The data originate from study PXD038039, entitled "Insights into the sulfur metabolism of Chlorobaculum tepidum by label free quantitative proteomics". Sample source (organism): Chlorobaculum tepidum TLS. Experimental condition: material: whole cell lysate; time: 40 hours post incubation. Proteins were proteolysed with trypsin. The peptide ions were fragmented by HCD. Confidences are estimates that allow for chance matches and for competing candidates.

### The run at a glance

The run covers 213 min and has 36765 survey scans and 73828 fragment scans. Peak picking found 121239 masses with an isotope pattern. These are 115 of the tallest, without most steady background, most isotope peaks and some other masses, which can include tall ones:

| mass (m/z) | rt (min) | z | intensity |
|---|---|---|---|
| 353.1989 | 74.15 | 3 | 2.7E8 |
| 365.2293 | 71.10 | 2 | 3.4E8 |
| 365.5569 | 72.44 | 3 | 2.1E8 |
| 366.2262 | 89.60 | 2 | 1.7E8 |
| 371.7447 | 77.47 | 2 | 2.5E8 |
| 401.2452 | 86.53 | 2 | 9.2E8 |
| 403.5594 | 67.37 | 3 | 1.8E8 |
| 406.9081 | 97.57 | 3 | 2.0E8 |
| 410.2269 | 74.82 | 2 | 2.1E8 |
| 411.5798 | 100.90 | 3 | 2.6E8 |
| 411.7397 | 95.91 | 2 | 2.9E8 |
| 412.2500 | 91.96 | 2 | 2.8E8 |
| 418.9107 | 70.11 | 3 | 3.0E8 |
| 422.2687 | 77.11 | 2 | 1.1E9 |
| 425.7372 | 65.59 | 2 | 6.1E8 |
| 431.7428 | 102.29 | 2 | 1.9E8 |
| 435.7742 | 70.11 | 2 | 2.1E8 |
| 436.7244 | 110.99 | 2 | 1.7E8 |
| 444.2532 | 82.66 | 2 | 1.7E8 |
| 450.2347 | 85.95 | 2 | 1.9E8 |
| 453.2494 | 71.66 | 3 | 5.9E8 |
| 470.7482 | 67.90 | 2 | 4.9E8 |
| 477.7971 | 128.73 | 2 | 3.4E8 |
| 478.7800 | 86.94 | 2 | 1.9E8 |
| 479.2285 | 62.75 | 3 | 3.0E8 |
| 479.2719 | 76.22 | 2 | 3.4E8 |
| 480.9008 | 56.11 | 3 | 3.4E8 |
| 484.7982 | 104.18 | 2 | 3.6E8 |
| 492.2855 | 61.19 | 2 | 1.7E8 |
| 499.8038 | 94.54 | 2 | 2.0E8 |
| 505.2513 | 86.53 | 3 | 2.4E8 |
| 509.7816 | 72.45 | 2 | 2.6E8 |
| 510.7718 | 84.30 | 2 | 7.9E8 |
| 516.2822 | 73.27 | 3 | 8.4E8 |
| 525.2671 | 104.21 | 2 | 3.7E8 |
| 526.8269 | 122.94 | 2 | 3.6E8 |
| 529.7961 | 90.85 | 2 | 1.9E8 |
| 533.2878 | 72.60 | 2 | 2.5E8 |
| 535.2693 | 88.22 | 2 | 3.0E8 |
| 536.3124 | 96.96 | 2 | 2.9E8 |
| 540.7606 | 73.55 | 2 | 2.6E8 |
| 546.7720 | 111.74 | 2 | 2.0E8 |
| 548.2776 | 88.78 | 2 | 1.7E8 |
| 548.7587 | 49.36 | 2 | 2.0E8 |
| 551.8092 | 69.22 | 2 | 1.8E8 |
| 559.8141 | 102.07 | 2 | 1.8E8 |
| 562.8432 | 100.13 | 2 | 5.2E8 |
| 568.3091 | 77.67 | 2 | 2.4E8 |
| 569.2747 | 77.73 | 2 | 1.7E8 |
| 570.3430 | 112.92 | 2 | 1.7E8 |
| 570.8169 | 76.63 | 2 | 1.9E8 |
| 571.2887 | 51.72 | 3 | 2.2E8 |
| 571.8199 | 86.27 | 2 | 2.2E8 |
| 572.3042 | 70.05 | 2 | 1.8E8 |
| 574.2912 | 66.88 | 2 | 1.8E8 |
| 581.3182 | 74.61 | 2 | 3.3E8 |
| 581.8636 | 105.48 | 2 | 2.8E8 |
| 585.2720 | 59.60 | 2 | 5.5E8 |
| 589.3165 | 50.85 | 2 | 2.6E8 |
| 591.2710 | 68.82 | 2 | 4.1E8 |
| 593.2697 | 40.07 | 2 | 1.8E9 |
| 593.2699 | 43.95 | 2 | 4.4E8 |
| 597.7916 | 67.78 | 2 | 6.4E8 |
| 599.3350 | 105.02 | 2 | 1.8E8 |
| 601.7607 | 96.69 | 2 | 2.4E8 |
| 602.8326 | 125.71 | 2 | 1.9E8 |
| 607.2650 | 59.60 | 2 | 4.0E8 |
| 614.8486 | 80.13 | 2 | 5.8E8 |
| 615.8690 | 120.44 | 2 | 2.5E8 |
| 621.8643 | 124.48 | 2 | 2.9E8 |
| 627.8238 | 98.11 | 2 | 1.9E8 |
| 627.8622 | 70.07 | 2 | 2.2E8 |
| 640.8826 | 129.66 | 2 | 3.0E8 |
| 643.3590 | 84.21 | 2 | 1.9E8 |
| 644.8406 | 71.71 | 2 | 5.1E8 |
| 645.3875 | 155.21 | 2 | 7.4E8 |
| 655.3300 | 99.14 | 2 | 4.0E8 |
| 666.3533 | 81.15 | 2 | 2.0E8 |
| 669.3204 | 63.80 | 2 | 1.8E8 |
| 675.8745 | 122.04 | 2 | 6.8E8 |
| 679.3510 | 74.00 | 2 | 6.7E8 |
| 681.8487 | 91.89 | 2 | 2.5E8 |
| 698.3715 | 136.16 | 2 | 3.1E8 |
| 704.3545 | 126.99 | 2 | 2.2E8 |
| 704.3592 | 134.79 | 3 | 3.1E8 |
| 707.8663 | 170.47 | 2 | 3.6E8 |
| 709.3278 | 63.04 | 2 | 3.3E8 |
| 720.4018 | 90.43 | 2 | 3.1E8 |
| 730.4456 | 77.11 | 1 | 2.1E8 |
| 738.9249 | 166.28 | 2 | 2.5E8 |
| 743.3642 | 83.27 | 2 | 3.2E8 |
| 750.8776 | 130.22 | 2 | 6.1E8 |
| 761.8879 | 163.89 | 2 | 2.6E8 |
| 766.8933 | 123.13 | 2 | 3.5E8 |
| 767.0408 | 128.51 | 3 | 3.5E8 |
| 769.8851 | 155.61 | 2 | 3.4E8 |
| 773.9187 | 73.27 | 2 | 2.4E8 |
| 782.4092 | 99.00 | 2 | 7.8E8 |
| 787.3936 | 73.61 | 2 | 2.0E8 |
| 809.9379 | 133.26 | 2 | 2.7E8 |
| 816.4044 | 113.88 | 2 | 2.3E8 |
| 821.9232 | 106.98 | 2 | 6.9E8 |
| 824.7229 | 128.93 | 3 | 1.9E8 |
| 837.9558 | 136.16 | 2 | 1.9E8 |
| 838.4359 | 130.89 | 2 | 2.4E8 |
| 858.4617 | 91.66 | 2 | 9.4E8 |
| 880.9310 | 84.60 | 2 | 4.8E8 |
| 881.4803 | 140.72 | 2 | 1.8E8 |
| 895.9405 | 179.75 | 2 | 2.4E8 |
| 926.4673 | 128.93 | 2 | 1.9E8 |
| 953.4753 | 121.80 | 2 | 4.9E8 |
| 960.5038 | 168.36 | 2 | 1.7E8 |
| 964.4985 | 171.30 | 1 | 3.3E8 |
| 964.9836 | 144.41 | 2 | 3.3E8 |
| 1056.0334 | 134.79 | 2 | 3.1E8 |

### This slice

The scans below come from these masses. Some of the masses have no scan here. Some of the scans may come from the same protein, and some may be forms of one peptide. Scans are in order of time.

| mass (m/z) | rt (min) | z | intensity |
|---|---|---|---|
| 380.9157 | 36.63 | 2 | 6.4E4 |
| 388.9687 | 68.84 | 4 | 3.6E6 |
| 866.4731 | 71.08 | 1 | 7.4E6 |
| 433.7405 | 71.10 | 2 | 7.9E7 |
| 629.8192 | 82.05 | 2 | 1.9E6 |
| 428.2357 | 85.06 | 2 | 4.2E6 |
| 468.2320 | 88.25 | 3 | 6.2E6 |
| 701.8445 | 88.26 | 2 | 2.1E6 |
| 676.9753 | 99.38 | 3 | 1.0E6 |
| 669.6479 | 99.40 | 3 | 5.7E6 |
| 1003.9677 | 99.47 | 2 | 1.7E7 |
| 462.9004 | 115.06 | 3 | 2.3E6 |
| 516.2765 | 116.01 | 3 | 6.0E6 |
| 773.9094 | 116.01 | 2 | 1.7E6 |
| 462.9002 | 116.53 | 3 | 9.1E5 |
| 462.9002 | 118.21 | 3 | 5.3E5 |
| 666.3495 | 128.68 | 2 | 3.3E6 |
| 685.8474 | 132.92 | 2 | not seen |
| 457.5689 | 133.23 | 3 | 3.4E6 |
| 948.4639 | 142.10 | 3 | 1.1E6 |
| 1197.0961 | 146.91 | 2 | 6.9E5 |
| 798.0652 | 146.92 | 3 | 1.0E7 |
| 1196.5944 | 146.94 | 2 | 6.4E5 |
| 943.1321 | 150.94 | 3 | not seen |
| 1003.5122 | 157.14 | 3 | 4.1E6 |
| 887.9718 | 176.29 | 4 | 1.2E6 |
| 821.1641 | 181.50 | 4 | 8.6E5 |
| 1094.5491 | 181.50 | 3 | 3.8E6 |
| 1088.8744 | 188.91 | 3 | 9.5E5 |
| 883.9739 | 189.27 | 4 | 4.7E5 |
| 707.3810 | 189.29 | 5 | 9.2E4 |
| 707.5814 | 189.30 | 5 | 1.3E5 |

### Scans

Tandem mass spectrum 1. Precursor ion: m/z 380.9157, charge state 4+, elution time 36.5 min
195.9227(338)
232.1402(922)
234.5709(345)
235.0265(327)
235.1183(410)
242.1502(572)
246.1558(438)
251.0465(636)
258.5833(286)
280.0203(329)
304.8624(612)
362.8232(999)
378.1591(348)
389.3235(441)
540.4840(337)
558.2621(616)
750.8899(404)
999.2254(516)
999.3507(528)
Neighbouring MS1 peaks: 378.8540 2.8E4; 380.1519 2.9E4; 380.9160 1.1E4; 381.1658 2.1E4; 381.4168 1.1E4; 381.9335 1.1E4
Peak identities: none made
Likeliest peptide: none found

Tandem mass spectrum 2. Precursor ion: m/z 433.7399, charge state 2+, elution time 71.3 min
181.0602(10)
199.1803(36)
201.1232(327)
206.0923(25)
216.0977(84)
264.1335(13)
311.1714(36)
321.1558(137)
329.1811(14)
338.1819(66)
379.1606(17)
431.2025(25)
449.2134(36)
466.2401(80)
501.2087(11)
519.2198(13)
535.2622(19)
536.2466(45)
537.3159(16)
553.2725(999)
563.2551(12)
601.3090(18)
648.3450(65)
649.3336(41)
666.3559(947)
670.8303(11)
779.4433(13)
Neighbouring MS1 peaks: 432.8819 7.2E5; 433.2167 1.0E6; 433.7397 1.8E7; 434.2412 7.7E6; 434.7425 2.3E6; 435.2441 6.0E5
Peak identities: 338.1819 = y2 +YR | 466.2401 = y3 +Q | 553.2725 = y4 +S | 666.3559 = y5 +I | 779.4433 = y6 +L | 201.1232 = b2 +SL | 321.1558 = y2-NH3 | 449.2134 = y3-NH3 | 535.2622 = y4-H2O | 536.2466 = y4-NH3 | 648.3450 = y5-H2O | 649.3336 = y5-NH3 | 216.0977 = int(SQ) | 311.1714 = int(ISQ-H2O) | 329.1811 = int(ISQ) | 379.1606 = int(SQY)
Likeliest peptide: SLISQYR
Conf.: near certain, 99%
Source protein: Aconitate hydratase B (acn, Q8KEY9)

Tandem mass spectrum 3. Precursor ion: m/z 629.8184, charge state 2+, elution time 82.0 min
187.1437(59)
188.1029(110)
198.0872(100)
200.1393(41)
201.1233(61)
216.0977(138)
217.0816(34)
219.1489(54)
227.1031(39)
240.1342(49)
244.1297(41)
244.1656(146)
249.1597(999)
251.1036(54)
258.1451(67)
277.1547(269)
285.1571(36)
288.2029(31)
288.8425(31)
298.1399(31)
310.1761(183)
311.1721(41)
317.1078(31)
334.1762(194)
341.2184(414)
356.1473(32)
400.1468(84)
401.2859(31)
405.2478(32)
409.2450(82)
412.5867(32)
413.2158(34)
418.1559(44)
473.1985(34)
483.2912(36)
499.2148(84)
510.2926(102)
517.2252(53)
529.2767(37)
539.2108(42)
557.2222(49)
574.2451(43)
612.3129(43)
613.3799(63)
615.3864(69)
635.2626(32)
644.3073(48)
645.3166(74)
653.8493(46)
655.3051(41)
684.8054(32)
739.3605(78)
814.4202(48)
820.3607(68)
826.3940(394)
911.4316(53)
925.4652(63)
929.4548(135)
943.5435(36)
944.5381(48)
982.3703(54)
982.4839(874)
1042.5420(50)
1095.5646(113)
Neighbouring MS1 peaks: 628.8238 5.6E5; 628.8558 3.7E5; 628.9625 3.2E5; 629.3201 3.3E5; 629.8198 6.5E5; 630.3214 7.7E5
Peak identities: 310.1761 = y2 +YK | 409.2450 = y3 +V | 510.2926 = y4 +T | 739.3605 = y6 +ND | 826.3940 = y7 +S | 925.4652 = y8 +V | 982.4839 = y9 +G | 1095.5646 = y10 +L | 277.1547 = b2 +YL | 334.1762 = b3 +G | 249.1597 = a2 | 201.1233 = int(TV) | 217.0816 = int(DT) | 244.1297 = int(GVS) | 317.1078 = int(SND) | 418.1559 = int(SNDT)
Likeliest peptide: YLGVSNDTVYK
Conf.: near certain, 99%
Source protein: VrlI protein (CT0674, Q8KEL4)

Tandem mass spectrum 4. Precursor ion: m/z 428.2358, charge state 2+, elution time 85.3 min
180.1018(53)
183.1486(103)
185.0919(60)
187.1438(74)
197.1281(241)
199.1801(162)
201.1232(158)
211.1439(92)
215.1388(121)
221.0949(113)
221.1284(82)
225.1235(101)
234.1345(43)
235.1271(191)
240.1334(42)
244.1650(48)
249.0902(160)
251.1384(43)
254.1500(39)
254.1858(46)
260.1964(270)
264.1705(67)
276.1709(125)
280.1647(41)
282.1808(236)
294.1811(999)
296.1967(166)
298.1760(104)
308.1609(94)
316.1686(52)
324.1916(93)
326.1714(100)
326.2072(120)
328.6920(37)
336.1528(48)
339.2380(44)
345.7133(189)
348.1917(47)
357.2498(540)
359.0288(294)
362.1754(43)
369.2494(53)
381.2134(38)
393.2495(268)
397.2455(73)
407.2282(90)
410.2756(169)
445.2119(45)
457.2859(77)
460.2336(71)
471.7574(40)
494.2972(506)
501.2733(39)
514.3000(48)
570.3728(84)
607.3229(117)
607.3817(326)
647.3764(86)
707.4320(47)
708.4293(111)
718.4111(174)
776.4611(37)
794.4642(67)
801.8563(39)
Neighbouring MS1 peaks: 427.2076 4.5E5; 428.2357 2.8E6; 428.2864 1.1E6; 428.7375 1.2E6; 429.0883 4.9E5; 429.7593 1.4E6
Peak identities: 294.1811 = y2 +FK | 393.2495 = y3 +V | 494.2972 = y4 +T | 607.3817 = y5 +L | 708.4293 = y6 +T | 249.0902 = b2 +M[+15.9949]T | 362.1754 = b3 +L | 276.1709 = y2-H2O | 345.7133 = y6-H2O++ | 185.0919 = b2-CH4SO | 298.1760 = b3-CH4SO | 445.2119 = b4-H2O | 221.0949 = a2 | 348.1917 = int(TVF)
Likeliest peptide: M[+15.9949]TLTVFK
Conf.: near certain, 99%
Source protein: Aconitate hydratase B (acn, Q8KEY9)

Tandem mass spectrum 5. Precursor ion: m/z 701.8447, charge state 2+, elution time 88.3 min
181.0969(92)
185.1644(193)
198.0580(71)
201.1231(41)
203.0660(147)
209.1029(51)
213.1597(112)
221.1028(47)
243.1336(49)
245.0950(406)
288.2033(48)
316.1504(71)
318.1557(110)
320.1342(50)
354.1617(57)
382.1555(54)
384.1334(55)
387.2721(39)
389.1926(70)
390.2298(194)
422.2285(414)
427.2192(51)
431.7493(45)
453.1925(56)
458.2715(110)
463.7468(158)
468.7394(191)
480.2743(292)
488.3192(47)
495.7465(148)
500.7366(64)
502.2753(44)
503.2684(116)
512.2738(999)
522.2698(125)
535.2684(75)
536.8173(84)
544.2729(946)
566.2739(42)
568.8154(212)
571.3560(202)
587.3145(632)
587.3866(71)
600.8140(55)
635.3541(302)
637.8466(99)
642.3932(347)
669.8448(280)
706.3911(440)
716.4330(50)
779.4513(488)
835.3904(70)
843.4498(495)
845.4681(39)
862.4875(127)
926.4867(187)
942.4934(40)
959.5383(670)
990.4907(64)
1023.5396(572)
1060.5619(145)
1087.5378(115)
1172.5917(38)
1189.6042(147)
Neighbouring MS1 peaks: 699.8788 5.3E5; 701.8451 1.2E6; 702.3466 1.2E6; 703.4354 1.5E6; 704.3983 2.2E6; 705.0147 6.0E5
Peak identities: 288.2033 = y2 +LR | 522.2698 = y4 +SM[+15.9949] | 635.3541 = y5 +L | 706.3911 = y6 +A | 843.4498 = y7 +H | 422.2285 = y7++ | 990.4907 = y8 +M[+15.9949] | 495.7465 = y8++ | 1087.5378 = y9 +P | 544.2729 = y9++ | 600.8140 = y10++ +I | 203.0660 = b2 +SD | 316.1504 = b3 +I | 458.2715 = y4-CH4SO | 571.3560 = y5-CH4SO | 642.3932 = y6-CH4SO | 779.4513 = y7-CH4SO | 390.2298 = y7-CH4SO++ | 926.4867 = y8-CH4SO | 463.7468 = y8-CH4SO++ | 1023.5396 = y9-CH4SO | 512.2738 = y9-CH4SO++ | 535.2684 = y9-H2O++ | 568.8154 = y10-CH4SO++ | 669.8448 = parent-CH4SO++ | 382.1555 = int(PM[+15.9949]H) | 453.1925 = int(PM[+15.9949]HA) | 566.2739 = int(PM[+15.9949]HAL)
Likeliest peptide: SDIPM[+15.9949]HALSM[+15.9949]LR
Conf.: near certain, 99%
Source protein: Aconitate hydratase B (acn, Q8KEY9)
Likely also present: VIETNEEVTIVR, 2+, precursor 701.38. Ions: 213.1597 = b2 | 387.2721 = y3 | 488.3192 = y4 | 587.3866 = y5 | 716.4330 = y6 | 845.4681 = y7 | 1060.5619 = y9 | 1189.6042 = y10

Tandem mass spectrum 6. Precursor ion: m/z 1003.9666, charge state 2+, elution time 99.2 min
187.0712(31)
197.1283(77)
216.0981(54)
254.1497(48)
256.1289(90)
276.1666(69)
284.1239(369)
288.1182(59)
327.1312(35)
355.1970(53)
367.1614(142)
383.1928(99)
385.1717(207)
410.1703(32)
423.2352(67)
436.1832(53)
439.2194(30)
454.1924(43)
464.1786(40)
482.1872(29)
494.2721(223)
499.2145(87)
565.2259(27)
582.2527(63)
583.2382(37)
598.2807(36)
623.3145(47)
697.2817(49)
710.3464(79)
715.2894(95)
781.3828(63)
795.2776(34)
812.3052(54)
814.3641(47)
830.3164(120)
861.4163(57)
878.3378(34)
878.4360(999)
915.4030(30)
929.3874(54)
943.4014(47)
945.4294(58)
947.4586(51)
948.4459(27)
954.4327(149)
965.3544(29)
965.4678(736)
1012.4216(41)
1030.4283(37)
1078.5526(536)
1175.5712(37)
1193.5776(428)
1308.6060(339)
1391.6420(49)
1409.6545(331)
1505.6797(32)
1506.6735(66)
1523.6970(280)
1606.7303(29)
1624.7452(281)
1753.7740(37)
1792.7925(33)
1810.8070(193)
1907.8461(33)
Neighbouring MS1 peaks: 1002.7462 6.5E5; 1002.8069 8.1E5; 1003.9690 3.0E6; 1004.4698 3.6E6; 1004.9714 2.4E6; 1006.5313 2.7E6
Peak identities: 276.1666 = y2 +TR | 423.2352 = y3 +F | 494.2721 = y4 +A | 623.3145 = y5 +E | 710.3464 = y6 +S | 781.3828 = y7 +A | 878.4360 = y8 +P | 965.4678 = y9 +S | 1078.5526 = y10 +L | 1193.5776 = y11 +D | 1308.6060 = y12 +D | 1409.6545 = y13 +T | 1523.6970 = y14 +N | 1624.7452 = y15 +T | 1753.7740 = y16 +E | 1810.8070 = y17 +G | 1907.8461 = y18 +P | 954.4327 = y18++ | 197.1283 = b2 +VP | 254.1497 = b3 +G | 383.1928 = b4 +E | 598.2807 = b6 +TN | 814.3641 = b8 +TD | 929.3874 = b9 +D | 861.4163 = y8-NH3 | 947.4586 = y9-H2O | 948.4459 = y9-NH3 | 1175.5712 = y11-H2O | 1391.6420 = y13-H2O | 1505.6797 = y14-H2O | 1506.6735 = y14-NH3 | 1606.7303 = y15-H2O | 1792.7925 = y17-H2O | 945.4294 = y18-H2O++ | 355.1970 = a4 | 187.0712 = int(GE) | 216.0981 = int(TN) | 256.1289 = int(SPA) | 284.1239 = int(PGE) | 288.1182 = int(GET) | 385.1717 = int(PGET) | 499.2145 = int(PGETN)
Likeliest peptide: VPGETNTDDLSPASEAFTR
Conf.: near certain, 99%
Source protein: Aconitate hydratase B (acn, Q8KEY9)

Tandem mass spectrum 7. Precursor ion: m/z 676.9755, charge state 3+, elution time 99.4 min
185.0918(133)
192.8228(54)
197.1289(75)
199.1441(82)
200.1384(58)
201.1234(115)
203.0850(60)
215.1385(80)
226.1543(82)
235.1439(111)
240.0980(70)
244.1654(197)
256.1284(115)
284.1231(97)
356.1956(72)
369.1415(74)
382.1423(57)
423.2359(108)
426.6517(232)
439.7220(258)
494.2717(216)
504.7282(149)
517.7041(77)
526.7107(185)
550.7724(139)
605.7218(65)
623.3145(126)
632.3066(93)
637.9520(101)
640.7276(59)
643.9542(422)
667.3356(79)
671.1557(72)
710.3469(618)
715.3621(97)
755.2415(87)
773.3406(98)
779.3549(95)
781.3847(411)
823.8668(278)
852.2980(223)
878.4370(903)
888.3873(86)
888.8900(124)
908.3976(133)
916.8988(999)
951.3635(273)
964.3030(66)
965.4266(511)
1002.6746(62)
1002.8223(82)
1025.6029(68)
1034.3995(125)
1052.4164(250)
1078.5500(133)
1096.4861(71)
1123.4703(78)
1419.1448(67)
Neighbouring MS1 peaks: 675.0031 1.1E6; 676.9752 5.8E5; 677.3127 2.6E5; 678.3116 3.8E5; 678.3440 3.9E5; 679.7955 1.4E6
Relative to scan 6, this peptide measures about 21.99 Da heavier. Recurring here: scan 6's b2, y3, y4, y5, y6, y7, y8 and y10. Shifted by that mass, divided by the ion's charge: scan 6's b9 to 951.3635, y18++ to 965.4266.
Peak identities: 423.2359 = y3 +FTR | 494.2717 = y4 +A | 623.3145 = y5 +E | 710.3469 = y6 +S | 781.3847 = y7 +A | 878.4370 = y8 +P | 439.7220 = y8++ | 1078.5500 = y10 +LS | 773.3406 = y14++ | 823.8668 = y15++ +T | 888.3873 = y16++ +E | 916.8988 = y17++ +G | 965.4266 = y18++ +P | 643.9542 = y18+++ | 197.1289 = b2 +VP | 951.3635 = b9 | 226.1543 = a3 | 185.0918 = int(SP) | 201.1234 = int(LS) | 256.1284 = int(SPA) | 284.1231 = int(PGE) | 888.8900 = y16++ iso1
Likeliest peptide: VPGETNTDDLSPASEAFTR and a sodium ion in place of a proton (+21.982 Da), position not fixed by the fragments
Conf.: very likely, 90%
Source protein: Aconitate hydratase B (acn, Q8KEY9)

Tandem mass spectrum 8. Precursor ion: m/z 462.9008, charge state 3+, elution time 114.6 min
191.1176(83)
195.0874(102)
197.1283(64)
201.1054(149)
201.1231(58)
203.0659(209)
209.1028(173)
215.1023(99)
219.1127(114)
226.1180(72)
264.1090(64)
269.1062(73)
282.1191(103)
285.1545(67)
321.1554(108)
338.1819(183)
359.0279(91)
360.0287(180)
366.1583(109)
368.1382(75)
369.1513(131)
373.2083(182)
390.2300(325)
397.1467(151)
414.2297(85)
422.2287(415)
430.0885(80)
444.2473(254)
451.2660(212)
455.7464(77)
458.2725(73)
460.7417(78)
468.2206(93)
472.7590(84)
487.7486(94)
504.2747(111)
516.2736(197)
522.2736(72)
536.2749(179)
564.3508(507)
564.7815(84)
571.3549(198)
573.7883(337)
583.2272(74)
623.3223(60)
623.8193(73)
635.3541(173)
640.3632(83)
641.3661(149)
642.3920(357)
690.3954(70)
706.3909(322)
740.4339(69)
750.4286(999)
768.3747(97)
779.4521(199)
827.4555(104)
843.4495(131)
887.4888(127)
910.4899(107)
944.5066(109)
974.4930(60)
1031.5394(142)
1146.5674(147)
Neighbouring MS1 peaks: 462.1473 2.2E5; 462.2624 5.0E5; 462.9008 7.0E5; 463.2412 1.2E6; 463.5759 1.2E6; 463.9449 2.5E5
Relative to scan 5, the neutral mass is about 15.99 Da lighter. Shared peaks include scan 5's b2, y4, y5, y6, y7 and y7++. Moved by the same mass, divided by the ion's charge: that scan's y8 to 974.4930, y8++ to 487.7486, y9++ to 536.2749.
Peak identities: 522.2736 = y4 | 635.3541 = y5 +L | 706.3909 = y6 +A | 843.4495 = y7 +H | 422.2287 = y7++ | 974.4930 = y8 +M | 487.7486 = y8++ | 536.2749 = y9++ +P | 203.0659 = b2 +SD | 458.2725 = y4-CH4SO | 571.3549 = y5-CH4SO | 642.3920 = y6-CH4SO | 779.4521 = y7-CH4SO | 390.2300 = y7-CH4SO++ | 910.4899 = y8-CH4SO | 455.7464 = y8-CH4SO++ | 504.2747 = y9-CH4SO++
Likeliest peptide: SDIPMHALSM[+15.9949]LR
Conf.: near certain, 99%
Source protein: Aconitate hydratase B (acn, Q8KEY9)
Likely also present: AAVDSGHWLLYR, 3+, precursor 463.24. Ions: 338.1819 = y2 | 451.2660 = y3 | 564.3508 = y4 | 750.4286 = y5 | 887.4888 = y6 | 944.5066 = y7 | 1031.5394 = y8 | 1146.5674 = y9

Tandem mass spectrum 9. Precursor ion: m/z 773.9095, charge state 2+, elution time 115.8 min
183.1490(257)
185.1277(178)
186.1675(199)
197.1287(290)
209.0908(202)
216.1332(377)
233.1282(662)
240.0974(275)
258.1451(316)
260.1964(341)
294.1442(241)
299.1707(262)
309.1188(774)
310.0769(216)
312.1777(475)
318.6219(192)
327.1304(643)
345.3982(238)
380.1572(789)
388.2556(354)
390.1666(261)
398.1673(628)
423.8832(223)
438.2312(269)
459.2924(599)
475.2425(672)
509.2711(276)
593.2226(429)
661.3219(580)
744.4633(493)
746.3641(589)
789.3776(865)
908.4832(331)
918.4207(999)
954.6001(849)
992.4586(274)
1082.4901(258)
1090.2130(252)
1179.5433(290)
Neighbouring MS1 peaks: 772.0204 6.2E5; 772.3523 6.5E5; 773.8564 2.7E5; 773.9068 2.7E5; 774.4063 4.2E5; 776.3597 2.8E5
Peak identities: 260.1964 = y2 +LK | 388.2556 = y3 +Q | 459.2924 = y4 +A | 744.4633 = y7 +ATI | 954.6001 = y9 +PI | 216.1332 = b2 +SK | 593.2226 = b5 +M[+15.9949]DD | 299.1707 = b3-CH4SO
Likeliest peptide: SKM[+15.9949]DDPIATIAQLK
Conf.: very likely, 90%
Source protein: Aconitate hydratase B (acn, Q8KEY9)

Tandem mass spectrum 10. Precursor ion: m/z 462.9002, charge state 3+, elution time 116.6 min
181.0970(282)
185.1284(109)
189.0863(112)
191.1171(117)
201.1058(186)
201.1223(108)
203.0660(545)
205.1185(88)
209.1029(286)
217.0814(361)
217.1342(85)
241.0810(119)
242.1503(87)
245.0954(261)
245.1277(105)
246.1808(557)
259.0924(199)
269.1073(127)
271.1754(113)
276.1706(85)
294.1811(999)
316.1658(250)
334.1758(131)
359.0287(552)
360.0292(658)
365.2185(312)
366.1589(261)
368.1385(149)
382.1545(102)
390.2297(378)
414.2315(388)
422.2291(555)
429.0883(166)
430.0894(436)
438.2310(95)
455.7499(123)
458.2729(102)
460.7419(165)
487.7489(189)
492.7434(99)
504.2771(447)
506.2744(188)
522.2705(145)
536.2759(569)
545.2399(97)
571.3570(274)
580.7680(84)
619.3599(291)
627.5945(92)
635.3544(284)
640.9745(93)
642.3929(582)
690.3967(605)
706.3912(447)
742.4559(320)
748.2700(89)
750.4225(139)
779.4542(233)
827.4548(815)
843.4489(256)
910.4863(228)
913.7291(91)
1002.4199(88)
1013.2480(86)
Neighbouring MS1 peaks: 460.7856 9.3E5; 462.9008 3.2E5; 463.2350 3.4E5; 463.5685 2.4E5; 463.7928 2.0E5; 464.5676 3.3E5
The same precursor as scan 8, but 2 min later. A modification may sit on another residue here, which would move the fragments between the two sites. Shared peaks include that scan's b2, y8++ and y9++.
Peak identities: 506.2744 = y4 | 619.3599 = y5 +L | 690.3967 = y6 +A | 827.4548 = y7 +H | 414.2315 = y7++ | 487.7489 = y8++ +M[+15.9949] | 536.2759 = y9++ +P | 203.0660 = b2 +SD | 271.1754 = y2-NH3 | 245.1277 = y4-NH3++ | 910.4863 = y8-CH4SO | 455.7499 = y8-CH4SO++ | 504.2771 = y9-CH4SO++ | 382.1545 = int(PM[+15.9949]H)
Likeliest peptide: SDIPM[+15.9949]HALSMLR
Conf.: toss-up, 60%
Close rivals: SDIPMHALSM[+15.9949]LR (long shot, 35%)
Localization is not certain.
Source protein: Aconitate hydratase B (acn, Q8KEY9)

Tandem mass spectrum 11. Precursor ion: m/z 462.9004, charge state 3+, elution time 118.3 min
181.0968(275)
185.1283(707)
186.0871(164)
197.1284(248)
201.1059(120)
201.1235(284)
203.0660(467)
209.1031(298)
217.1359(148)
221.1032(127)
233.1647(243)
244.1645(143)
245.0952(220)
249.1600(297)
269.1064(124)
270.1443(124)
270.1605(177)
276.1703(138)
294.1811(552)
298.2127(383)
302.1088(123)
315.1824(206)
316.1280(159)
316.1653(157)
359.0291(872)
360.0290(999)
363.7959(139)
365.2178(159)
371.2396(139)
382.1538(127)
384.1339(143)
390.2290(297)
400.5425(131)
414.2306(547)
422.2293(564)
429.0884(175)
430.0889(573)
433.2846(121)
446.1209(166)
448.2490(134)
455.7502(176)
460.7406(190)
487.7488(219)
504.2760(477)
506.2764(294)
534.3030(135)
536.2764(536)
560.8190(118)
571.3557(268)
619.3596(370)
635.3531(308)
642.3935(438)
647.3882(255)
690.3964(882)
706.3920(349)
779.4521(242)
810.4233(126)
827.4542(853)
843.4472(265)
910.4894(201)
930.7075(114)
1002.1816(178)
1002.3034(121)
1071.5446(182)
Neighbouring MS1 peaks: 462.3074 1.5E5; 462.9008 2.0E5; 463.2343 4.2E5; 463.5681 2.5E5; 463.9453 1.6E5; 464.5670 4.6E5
Same precursor as scan 8, but 4 min later. A modification may sit on another residue here, which would move the fragments between the two sites. Recurring here: scan 8's b2, y8++ and y9++.
Peak identities: 506.2764 = y4 | 619.3596 = y5 +L | 690.3964 = y6 +A | 827.4542 = y7 +H | 414.2306 = y7++ | 487.7488 = y8++ +M[+15.9949] | 1071.5446 = y9 +P | 536.2764 = y9++ | 203.0660 = b2 +SD | 810.4233 = y7-NH3 | 910.4894 = y8-CH4SO | 455.7502 = y8-CH4SO++ | 504.2760 = y9-CH4SO++ | 382.1538 = int(PM[+15.9949]H)
Likeliest peptide: SDIPM[+15.9949]HALSMLR
Conf.: near certain, 99%
Source protein: Aconitate hydratase B (acn, Q8KEY9)

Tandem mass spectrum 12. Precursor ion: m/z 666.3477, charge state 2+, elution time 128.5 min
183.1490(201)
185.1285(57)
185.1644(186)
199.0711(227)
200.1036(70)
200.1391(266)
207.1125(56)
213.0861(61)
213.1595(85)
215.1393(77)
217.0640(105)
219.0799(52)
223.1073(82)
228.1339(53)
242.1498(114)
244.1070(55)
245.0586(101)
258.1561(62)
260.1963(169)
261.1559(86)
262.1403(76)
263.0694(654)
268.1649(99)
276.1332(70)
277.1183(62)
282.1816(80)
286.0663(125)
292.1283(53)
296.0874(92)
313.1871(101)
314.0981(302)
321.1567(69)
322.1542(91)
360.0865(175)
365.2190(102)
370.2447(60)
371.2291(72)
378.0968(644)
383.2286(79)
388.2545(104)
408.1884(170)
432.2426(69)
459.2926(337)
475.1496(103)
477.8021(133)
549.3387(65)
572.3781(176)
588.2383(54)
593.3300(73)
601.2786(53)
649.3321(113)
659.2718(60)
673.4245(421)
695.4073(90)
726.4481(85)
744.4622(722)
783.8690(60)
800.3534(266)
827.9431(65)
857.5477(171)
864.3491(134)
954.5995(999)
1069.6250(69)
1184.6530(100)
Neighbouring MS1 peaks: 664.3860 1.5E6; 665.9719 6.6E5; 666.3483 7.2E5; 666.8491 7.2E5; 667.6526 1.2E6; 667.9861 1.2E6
Against scan 9, the neutral mass is about 215.12 Da lighter. The peaks in common include scan 9's y2, y3, y4, y7 and y9. Moved by the same mass: scan 9's b5 to 378.0968 (b3 here).
Peak identities: 260.1963 = y2 +LK | 388.2545 = y3 +Q | 459.2926 = y4 +A | 572.3781 = y5 +I | 673.4245 = y6 +T | 744.4622 = y7 +A | 857.5477 = y8 +I | 954.5995 = y9 +P | 477.8021 = y9++ | 1069.6250 = y10 +D | 1184.6530 = y11 +D | 263.0694 = b2 +M[+15.9949]D | 378.0968 = b3 +D | 475.1496 = b4 +P | 588.2383 = b5 +I | 659.2718 = b6 +A | 370.2447 = y3-H2O | 371.2291 = y3-NH3 | 726.4481 = y7-H2O | 199.0711 = b2-CH4SO | 245.0586 = b2-H2O | 314.0981 = b3-CH4SO | 360.0865 = b3-H2O | 185.1285 = int(IA) | 200.1036 = int(AQ) | 213.0861 = int(DP) | 215.1393 = int(TI) | 242.1498 = int(QL) | 282.1816 = int(PIA) | 313.1871 = int(IAQ) | 383.2286 = int(PIAT)
Likeliest peptide: M[+15.9949]DDPIATIAQLK
Conf.: near certain, 99%
Source protein: Aconitate hydratase B (acn, Q8KEY9)

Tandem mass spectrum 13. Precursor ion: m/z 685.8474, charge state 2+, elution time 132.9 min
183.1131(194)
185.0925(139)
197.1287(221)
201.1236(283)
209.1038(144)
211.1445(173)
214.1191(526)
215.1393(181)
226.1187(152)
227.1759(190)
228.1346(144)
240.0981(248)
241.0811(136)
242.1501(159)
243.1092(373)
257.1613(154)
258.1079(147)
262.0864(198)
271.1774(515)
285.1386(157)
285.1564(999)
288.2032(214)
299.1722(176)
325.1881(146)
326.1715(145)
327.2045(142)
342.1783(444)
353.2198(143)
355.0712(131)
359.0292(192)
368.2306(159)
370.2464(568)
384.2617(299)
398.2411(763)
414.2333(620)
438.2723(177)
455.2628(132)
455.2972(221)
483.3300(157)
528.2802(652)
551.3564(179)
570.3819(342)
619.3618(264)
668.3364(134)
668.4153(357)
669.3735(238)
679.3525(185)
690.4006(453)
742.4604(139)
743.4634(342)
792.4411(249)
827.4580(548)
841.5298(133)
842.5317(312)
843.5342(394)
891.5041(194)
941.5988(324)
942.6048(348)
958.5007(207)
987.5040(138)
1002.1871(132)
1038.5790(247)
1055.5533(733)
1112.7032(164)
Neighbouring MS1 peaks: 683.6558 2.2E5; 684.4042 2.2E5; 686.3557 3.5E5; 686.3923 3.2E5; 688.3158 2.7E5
Relative to scan 11, the neutral mass is about 16.00 Da lighter. Recurring here: scan 11's y5, y6, y7 and y7++. Moved by the same mass, divided by the ion's charge: scan 11's y9 to 1055.5533, y9++ to 528.2802.
Peak identities: 288.2032 = y2 +LR | 619.3618 = y5 +LSM | 690.4006 = y6 +A | 827.4580 = y7 +H | 414.2333 = y7++ | 958.5007 = y8 +M | 1055.5533 = y9 +P | 528.2802 = y9++ | 271.1774 = y2-NH3 | 326.1715 = int(DIP)
Likeliest peptide: SDIPMHALSMLR
Conf.: very likely, 95%
Source protein: Aconitate hydratase B (acn, Q8KEY9)

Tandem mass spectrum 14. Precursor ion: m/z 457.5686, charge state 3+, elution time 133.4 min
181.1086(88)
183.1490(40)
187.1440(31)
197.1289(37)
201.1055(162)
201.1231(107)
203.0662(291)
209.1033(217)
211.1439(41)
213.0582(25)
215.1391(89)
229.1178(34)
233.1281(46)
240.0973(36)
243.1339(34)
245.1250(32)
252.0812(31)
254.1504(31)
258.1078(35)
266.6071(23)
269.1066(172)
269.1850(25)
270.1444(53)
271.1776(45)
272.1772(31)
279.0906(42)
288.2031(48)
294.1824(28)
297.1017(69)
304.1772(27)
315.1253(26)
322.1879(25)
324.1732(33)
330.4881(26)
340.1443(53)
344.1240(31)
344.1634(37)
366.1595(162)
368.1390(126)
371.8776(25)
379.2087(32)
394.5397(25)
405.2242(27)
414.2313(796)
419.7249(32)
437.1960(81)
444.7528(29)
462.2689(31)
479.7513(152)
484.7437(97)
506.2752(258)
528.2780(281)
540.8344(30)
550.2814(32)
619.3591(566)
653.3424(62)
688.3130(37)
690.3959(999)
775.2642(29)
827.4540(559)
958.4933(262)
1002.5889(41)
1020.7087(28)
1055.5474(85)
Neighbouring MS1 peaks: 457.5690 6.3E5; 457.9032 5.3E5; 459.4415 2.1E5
The same neutral mass as scan 13, in a different charge state. The peaks in common include that scan's y2, y5, y6, y7, y7++, y8, y9 and y9++.
Peak identities: 288.2031 = y2 +LR | 506.2752 = y4 +SM | 619.3591 = y5 +L | 690.3959 = y6 +A | 827.4540 = y7 +H | 414.2313 = y7++ | 958.4933 = y8 +M | 479.7513 = y8++ | 1055.5474 = y9 +P | 528.2780 = y9++ | 203.0662 = b2 +SD | 271.1776 = y2-NH3 | 245.1250 = y4-NH3++ | 405.2242 = y7-H2O++ | 181.1086 = int(HA-CO) | 183.1490 = int(IP-CO) | 201.1231 = int(LS) | 209.1033 = int(HA) | 211.1439 = int(IP) | 229.1178 = int(DI) | 269.1066 = int(MH) | 322.1879 = int(HAL) | 340.1443 = int(MHA) | 366.1595 = int(PMH) | 437.1960 = int(PMHA) | 550.2814 = int(PMHAL)
Likeliest peptide: SDIPMHALSMLR
Conf.: near certain, 99%
Source protein: Aconitate hydratase B (acn, Q8KEY9)

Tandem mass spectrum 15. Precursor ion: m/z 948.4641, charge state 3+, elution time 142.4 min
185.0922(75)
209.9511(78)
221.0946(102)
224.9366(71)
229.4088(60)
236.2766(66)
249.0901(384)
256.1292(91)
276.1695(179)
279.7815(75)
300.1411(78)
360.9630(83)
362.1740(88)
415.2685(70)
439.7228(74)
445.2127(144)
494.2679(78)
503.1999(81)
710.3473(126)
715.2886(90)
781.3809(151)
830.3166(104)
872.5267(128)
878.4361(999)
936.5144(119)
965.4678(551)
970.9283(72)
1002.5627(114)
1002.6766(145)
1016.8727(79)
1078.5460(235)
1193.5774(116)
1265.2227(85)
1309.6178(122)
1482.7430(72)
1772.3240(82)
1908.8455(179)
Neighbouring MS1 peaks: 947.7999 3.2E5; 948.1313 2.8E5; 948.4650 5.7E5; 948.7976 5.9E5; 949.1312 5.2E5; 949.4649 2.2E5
Against scan 6, the neutral mass is about 836.45 Da heavier. The peaks in common include that scan's y2, y4, y6, y7, y8, y9, y10 and y11.
Peak identities: 276.1695 = y2 +TR | 494.2679 = y4 +AF | 710.3473 = y6 +SE | 781.3809 = y7 +A | 878.4361 = y8 +P | 439.7228 = y8++ | 965.4678 = y9 +S | 1078.5460 = y10 +L | 1193.5774 = y11 +D | 249.0901 = b2 +M[+15.9949]T | 362.1740 = b3 +L | 936.5144 = b8 | 185.0922 = b2-CH4SO | 445.2127 = b4-H2O | 872.5267 = b8-CH4SO | 221.0946 = a2 | 256.1292 = int(SPA)
Likeliest peptide: M[+15.9949]TLTVFKVPGETNTDDLSPASEAFTR
Conf.: very likely, 90%
Source protein: Aconitate hydratase B (acn, Q8KEY9)

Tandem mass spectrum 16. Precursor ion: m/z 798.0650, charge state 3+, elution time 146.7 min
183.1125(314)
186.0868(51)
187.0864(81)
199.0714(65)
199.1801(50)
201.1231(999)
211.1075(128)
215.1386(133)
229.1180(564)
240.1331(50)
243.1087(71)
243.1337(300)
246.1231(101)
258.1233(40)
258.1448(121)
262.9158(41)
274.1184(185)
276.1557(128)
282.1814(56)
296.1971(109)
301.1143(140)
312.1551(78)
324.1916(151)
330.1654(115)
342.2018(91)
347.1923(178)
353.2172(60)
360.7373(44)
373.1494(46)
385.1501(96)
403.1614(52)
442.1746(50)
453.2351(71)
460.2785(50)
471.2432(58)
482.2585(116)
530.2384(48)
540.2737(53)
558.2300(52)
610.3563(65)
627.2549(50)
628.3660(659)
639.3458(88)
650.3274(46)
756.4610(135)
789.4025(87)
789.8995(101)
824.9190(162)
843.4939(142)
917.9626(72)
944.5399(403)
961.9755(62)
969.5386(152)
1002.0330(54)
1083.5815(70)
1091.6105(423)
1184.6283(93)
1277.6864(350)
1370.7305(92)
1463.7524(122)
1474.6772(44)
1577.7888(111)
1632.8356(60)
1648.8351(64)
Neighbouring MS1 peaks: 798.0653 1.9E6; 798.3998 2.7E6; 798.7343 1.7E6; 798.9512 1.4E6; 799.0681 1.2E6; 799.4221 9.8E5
Peak identities: 276.1557 = y2 +EK | 347.1923 = y3 +A | 460.2785 = y4 +L | 628.3660 = y6 +PA | 756.4610 = y7 +K | 843.4939 = y8 +S | 944.5399 = y9 +T | 1091.6105 = y10 +F | 1277.6864 = y11 +W | 639.3458 = y11++ | 1463.7524 = y13 +GE | 1577.7888 = y14 +N | 789.4025 = y14++ | 1648.8351 = y15 +A | 824.9190 = y15++ | 917.9626 = y16++ +W | 229.1180 = b2 +EV | 342.2018 = b3 +L | 471.2432 = b4 +E | 258.1448 = y2-H2O | 330.1654 = y3-NH3 | 610.3563 = y6-H2O | 211.1075 = b2-H2O | 324.1916 = b3-H2O | 453.2351 = b4-H2O | 201.1231 = a2 | 186.0868 = int(AN) | 215.1386 = int(LE-CO) | 243.1087 = int(ANG) | 243.1337 = int(LE) | 246.1231 = int(SW-CO) | 258.1233 = int(WA) | 274.1184 = int(SW) | 282.1814 = int(PAL) | 301.1143 = int(NGE) | 353.2172 = int(PALA) | 373.1494 = int(GEW) | 385.1501 = int(ESW-H2O) | 403.1614 = int(ESW) | 482.2585 = int(PALAE) | 789.8995 = y14++ iso1
Likeliest peptide: EVLESWANGEWFTSKPALAEK
Conf.: near certain, 99%
Source protein: Aconitate hydratase B (acn, Q8KEY9)
Likely also present: LISVTNPLIEIDNR, 2+, precursor 798.95. Ions: 969.5386 = y8 | 1083.5815 = y9 | 1184.6283 = y10 | 1370.7305 = y12

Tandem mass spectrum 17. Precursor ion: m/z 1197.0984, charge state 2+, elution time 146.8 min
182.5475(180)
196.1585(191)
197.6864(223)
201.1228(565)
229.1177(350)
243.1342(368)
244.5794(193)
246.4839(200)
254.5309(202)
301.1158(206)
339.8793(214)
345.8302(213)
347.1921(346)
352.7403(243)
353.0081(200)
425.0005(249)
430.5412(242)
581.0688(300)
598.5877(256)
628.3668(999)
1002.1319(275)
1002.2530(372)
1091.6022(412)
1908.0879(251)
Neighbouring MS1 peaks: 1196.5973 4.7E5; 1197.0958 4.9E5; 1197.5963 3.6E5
Peak identities: 347.1921 = y3 +AEK | 628.3668 = y6 +PAL | 1091.6022 = y10 | 229.1177 = b2 +EV | 201.1228 = a2 | 301.1158 = int(NGE)
Likeliest peptide: EVLESWANGEWFTSKPALAEK as its M+1 isotope
Conf.: toss-up, 60%
Close rivals: something unlisted (toss-up, 40%)
Source protein: Aconitate hydratase B (acn, Q8KEY9), if the peptide is right

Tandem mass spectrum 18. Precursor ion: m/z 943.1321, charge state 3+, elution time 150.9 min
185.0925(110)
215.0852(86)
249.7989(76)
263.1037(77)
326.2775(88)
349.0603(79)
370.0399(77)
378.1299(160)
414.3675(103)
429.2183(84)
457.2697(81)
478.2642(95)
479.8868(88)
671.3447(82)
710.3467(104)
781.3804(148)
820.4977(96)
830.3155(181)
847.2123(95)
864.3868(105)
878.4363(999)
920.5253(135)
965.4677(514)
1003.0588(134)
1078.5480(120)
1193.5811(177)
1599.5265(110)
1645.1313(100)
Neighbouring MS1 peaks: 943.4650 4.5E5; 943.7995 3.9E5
Against scan 15, this peptide measures about 16.00 Da lighter. Recurring here: that scan's y6, y7, y8, y9, y10 and y11. Shifted by that mass: that scan's b8 to 920.5253.
Peak identities: 710.3467 = y6 | 781.3804 = y7 +A | 878.4363 = y8 +P | 965.4677 = y9 +S | 1078.5480 = y10 +L | 1193.5811 = y11 +D | 920.5253 = b8 | 215.0852 = b2-H2O | 429.2183 = b4-H2O | 185.0925 = int(SP)
Likeliest peptide: MTLTVFKVPGETNTDDLSPASEAFTR
Conf.: very likely, 90%
Source protein: Aconitate hydratase B (acn, Q8KEY9)

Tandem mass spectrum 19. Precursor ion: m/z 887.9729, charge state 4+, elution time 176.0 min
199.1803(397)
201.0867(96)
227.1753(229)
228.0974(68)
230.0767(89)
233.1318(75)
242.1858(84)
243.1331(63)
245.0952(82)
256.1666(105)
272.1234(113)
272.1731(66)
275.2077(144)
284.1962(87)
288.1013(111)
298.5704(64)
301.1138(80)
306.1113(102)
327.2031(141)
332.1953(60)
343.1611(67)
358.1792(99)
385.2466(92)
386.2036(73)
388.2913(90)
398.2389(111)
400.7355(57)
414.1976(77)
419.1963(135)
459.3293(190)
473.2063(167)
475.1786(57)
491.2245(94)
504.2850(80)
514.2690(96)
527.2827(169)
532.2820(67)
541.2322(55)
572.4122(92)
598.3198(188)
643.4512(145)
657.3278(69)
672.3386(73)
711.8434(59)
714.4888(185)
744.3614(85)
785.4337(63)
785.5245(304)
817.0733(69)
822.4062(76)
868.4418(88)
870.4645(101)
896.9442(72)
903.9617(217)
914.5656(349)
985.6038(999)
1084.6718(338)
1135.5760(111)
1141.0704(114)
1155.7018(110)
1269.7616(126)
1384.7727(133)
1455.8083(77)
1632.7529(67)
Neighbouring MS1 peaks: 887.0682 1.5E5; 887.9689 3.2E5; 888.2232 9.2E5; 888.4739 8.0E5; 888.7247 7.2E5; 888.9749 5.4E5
Peak identities: 275.2077 = y2 +KK | 388.2913 = y3 +L | 459.3293 = y4 +A | 572.4122 = y5 +L | 643.4512 = y6 +A | 714.4888 = y7 +A | 785.5245 = y8 +A | 914.5656 = y9 +E | 985.6038 = y10 +A | 1084.6718 = y11 +V | 1155.7018 = y12 +A | 1269.7616 = y13 +N | 1384.7727 = y14 +D | 1455.8083 = y15 +A | 227.1753 = b2 +IL | 284.1962 = b3 +G | 385.2466 = b4 +T | 532.2820 = b5 +M[+15.9949] | 1135.5760 = b11 | 868.4418 = b16++ | 903.9617 = b17++ +A | 514.2690 = b5-H2O | 199.1803 = a2 | 504.2850 = a5 | 201.0867 = int(AE) | 230.0767 = int(DN) | 242.1858 = int(LK) | 245.0952 = int(PM[+15.9949]) | 256.1666 = int(AAL) | 272.1234 = int(AEA) | 288.1013 = int(GTM[+15.9949]-H2O) | 301.1138 = int(ADN) | 306.1113 = int(GTM[+15.9949]) | 327.2031 = int(AAAL) | 343.1611 = int(AEAA) | 358.1792 = int(PM[+15.9949]I) | 419.1963 = int(LGTM[+15.9949]) | 473.2063 = int(PM[+15.9949]ID) | 657.3278 = int(PM[+15.9949]IDAL)
Likeliest peptide: ILGTM[+15.9949]LGGYNVKPM[+15.9949]IDALSSADNAVAEAAALALKK
Conf.: near certain, 99%
Source protein: Aconitate hydratase B (acn, Q8KEY9)

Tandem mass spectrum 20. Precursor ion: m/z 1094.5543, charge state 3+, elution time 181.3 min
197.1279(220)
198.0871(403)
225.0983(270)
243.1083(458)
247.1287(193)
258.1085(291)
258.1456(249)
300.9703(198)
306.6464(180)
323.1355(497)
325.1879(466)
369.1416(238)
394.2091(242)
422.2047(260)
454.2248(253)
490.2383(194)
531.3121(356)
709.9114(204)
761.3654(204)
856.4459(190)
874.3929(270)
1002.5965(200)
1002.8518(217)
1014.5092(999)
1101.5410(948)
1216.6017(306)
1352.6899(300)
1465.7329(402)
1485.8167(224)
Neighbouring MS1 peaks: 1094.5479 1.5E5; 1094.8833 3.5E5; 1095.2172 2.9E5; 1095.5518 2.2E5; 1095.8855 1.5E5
Peak identities: 531.3121 = y5 | 761.3654 = y7 +DD | 1014.5092 = y10 +PGV | 1101.5410 = y11 +S | 1465.7329 = y14 +NHI | 856.4459 = y16++ +FV | 243.1083 = b2 +QN | 258.1456 = y2-H2O | 225.0983 = b2-H2O | 323.1355 = b3-NH3 | 422.2047 = b4-NH3 | 197.1279 = int(PV) | 258.1085 = int(QE) | 325.1879 = int(PVQ)
Likeliest peptide: QNPVQEQEYLLDLFVNHISPGVDDAALEK
Conf.: very likely, 90%
Source protein: Aconitate hydratase B (acn, Q8KEY9)

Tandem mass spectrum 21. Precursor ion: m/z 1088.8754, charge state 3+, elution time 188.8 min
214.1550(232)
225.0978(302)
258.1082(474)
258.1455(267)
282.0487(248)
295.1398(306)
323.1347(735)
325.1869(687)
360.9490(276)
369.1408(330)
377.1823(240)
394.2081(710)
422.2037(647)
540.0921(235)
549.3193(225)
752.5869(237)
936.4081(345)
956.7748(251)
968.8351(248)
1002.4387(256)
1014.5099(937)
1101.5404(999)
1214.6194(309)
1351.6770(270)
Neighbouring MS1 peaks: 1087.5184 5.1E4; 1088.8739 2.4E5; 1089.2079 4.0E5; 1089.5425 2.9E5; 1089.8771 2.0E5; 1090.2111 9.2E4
Peak identities: 1014.5099 = y10 | 1101.5404 = y11 +S | 1214.6194 = y12 +I | 1351.6770 = y13 +H | 323.1347 = b3 +[-17.0265]-QNP | 422.2037 = b4 +V | 936.4081 = b8 | 258.1455 = y2-H2O | 295.1398 = a3 | 394.2081 = a4 | 258.1082 = int(QE) | 325.1869 = int(PVQ)
Likeliest peptide: [-17.0265]-QNPVQEQEYLLDLFVNHISPGVDDAALEK
Conf.: very likely, 90%
Source protein: Aconitate hydratase B (acn, Q8KEY9)

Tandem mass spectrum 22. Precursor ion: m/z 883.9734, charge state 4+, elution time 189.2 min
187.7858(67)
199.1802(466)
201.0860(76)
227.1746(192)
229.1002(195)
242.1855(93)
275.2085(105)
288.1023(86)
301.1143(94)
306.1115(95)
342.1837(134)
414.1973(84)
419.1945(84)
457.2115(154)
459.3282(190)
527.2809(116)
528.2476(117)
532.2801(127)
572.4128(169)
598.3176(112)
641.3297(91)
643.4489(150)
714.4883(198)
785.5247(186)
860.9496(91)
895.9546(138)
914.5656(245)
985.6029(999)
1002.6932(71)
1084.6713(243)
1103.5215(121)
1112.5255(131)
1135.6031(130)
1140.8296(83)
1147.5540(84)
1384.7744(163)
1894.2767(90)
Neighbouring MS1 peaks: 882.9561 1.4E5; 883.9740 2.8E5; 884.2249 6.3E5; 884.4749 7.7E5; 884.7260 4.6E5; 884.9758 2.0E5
Relative to scan 19, this peptide measures about 16.00 Da lighter. Recurring here: that scan's y5, y6, y7, y8, y9, y10, y11 and y14. Shifted by that mass, divided by the ion's charge: scan 19's b17++ to 895.9546.
Peak identities: 275.2085 = y2 +KK | 459.3282 = y4 +AL | 572.4128 = y5 +L | 643.4489 = y6 +A | 714.4883 = y7 +A | 785.5247 = y8 +A | 914.5656 = y9 +E | 985.6029 = y10 +A | 1084.6713 = y11 +V | 1384.7744 = y14 +DNA | 227.1746 = b2 +IL | 532.2801 = b5 +GTM[+15.9949] | 895.9546 = b17++ | 199.1802 = a2 | 201.0860 = int(AE) | 229.1002 = int(PM) | 242.1855 = int(LK) | 288.1023 = int(GTM[+15.9949]-H2O) | 301.1143 = int(ADN) | 306.1115 = int(GTM[+15.9949]) | 342.1837 = int(PMI) | 419.1945 = int(LGTM[+15.9949]) | 457.2115 = int(PMID) | 528.2476 = int(PMIDA) | 641.3297 = int(PMIDAL)
Likeliest peptide: ILGTM[+15.9949]LGGYNVKPMIDALSSADNAVAEAAALALKK
Conf.: very likely, 90%
Source protein: Aconitate hydratase B (acn, Q8KEY9)

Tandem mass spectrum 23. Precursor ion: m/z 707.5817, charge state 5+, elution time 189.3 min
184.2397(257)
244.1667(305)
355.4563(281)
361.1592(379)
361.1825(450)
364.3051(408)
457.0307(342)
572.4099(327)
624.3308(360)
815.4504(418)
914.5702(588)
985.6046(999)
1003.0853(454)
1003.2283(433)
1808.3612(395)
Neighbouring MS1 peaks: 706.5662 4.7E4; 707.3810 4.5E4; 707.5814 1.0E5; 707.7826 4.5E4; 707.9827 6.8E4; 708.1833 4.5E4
Peak identities: 572.4099 = y5 | 914.5702 = y9 | 985.6046 = y10 +A | 815.4504 = y17++
Likeliest peptide: ILGTMLGGYNVKPM[+15.9949]IDALSSADNAVAEAAALALKK as its M+1 isotope
Conf.: long shot, 30%
Close rivals: ILGTM[+15.9949]LGGYNVKPMIDALSSADNAVAEAAALALKK as its M+1 isotope (long shot, 30%); something unlisted (toss-up, 40%)
Localization is not certain.
Source protein: Aconitate hydratase B (acn, Q8KEY9), if the peptide is right

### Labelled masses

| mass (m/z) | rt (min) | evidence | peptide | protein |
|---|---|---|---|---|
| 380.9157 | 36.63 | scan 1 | unlabelled | - |
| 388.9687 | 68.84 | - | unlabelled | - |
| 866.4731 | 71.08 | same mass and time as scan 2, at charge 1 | SLISQYR | acn |
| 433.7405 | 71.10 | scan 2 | SLISQYR | acn |
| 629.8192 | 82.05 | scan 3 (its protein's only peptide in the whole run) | YLGVSNDTVYK | VrlI protein (Q8KEL4) (rests on one peptide) |
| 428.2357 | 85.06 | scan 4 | M[+15.9949]TLTVFK | acn |
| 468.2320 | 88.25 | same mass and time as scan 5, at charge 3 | SDIPM[+15.9949]HALSM[+15.9949]LR | acn |
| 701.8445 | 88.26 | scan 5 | SDIPM[+15.9949]HALSM[+15.9949]LR | acn |
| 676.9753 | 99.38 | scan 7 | VPGETNTDDLSPASEAFTR, carrying a sodium ion in place of a proton (+21.982 Da) at an undetermined site | acn |
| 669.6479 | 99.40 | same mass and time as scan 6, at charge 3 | VPGETNTDDLSPASEAFTR | acn |
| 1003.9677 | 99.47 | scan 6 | VPGETNTDDLSPASEAFTR | acn |
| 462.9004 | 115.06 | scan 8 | SDIPMHALSM[+15.9949]LR | acn |
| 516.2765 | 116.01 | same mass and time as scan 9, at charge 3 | SKM[+15.9949]DDPIATIAQLK | acn |
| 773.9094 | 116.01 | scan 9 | SKM[+15.9949]DDPIATIAQLK | acn |
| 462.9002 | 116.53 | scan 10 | SDIPM[+15.9949]HALSMLR (site uncertain) | acn |
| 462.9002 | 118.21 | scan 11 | SDIPM[+15.9949]HALSMLR | acn |
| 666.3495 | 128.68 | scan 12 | M[+15.9949]DDPIATIAQLK | acn |
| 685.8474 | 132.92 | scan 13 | SDIPMHALSMLR | acn |
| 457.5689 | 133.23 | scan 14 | SDIPMHALSMLR | acn |
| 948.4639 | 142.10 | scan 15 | M[+15.9949]TLTVFKVPGETNTDDLSPASEAFTR | acn |
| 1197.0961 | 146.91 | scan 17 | EVLESWANGEWFTSKPALAEK as its M+1 isotope (uncertain) | acn, if the peptide is right |
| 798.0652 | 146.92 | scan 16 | EVLESWANGEWFTSKPALAEK | acn |
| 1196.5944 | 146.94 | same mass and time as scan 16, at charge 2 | EVLESWANGEWFTSKPALAEK | acn |
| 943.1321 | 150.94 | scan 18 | MTLTVFKVPGETNTDDLSPASEAFTR | acn |
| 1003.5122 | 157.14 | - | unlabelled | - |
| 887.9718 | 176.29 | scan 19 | ILGTM[+15.9949]LGGYNVKPM[+15.9949]IDALSSADNAVAEAAALALKK | acn |
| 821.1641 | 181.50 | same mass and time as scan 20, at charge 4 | QNPVQEQEYLLDLFVNHISPGVDDAALEK | acn |
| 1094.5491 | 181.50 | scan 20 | QNPVQEQEYLLDLFVNHISPGVDDAALEK | acn |
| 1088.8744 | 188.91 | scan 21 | [-17.0265]-QNPVQEQEYLLDLFVNHISPGVDDAALEK | acn |
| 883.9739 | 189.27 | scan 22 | ILGTM[+15.9949]LGGYNVKPMIDALSSADNAVAEAAALALKK | acn |
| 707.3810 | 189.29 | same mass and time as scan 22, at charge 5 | ILGTM[+15.9949]LGGYNVKPMIDALSSADNAVAEAAALALKK | acn |
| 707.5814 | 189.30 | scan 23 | ILGTMLGGYNVKPM[+15.9949]IDALSSADNAVAEAAALALKK as its M+1 isotope (only a guess) | acn, if the peptide is right |

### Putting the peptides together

- Scans 2, 4, 5, 6, 7, 8, 9, 10, 11, 12, 13, 14, 15, 16, 18, 19, 20, 21 and 22: 10 peptides of Aconitate hydratase B (acn, Q8KEY9). These scans cover residues 2-8, 38-66, 91-125 and 148-220 of its 854 residues. Scans 17 and 23 may belong here too.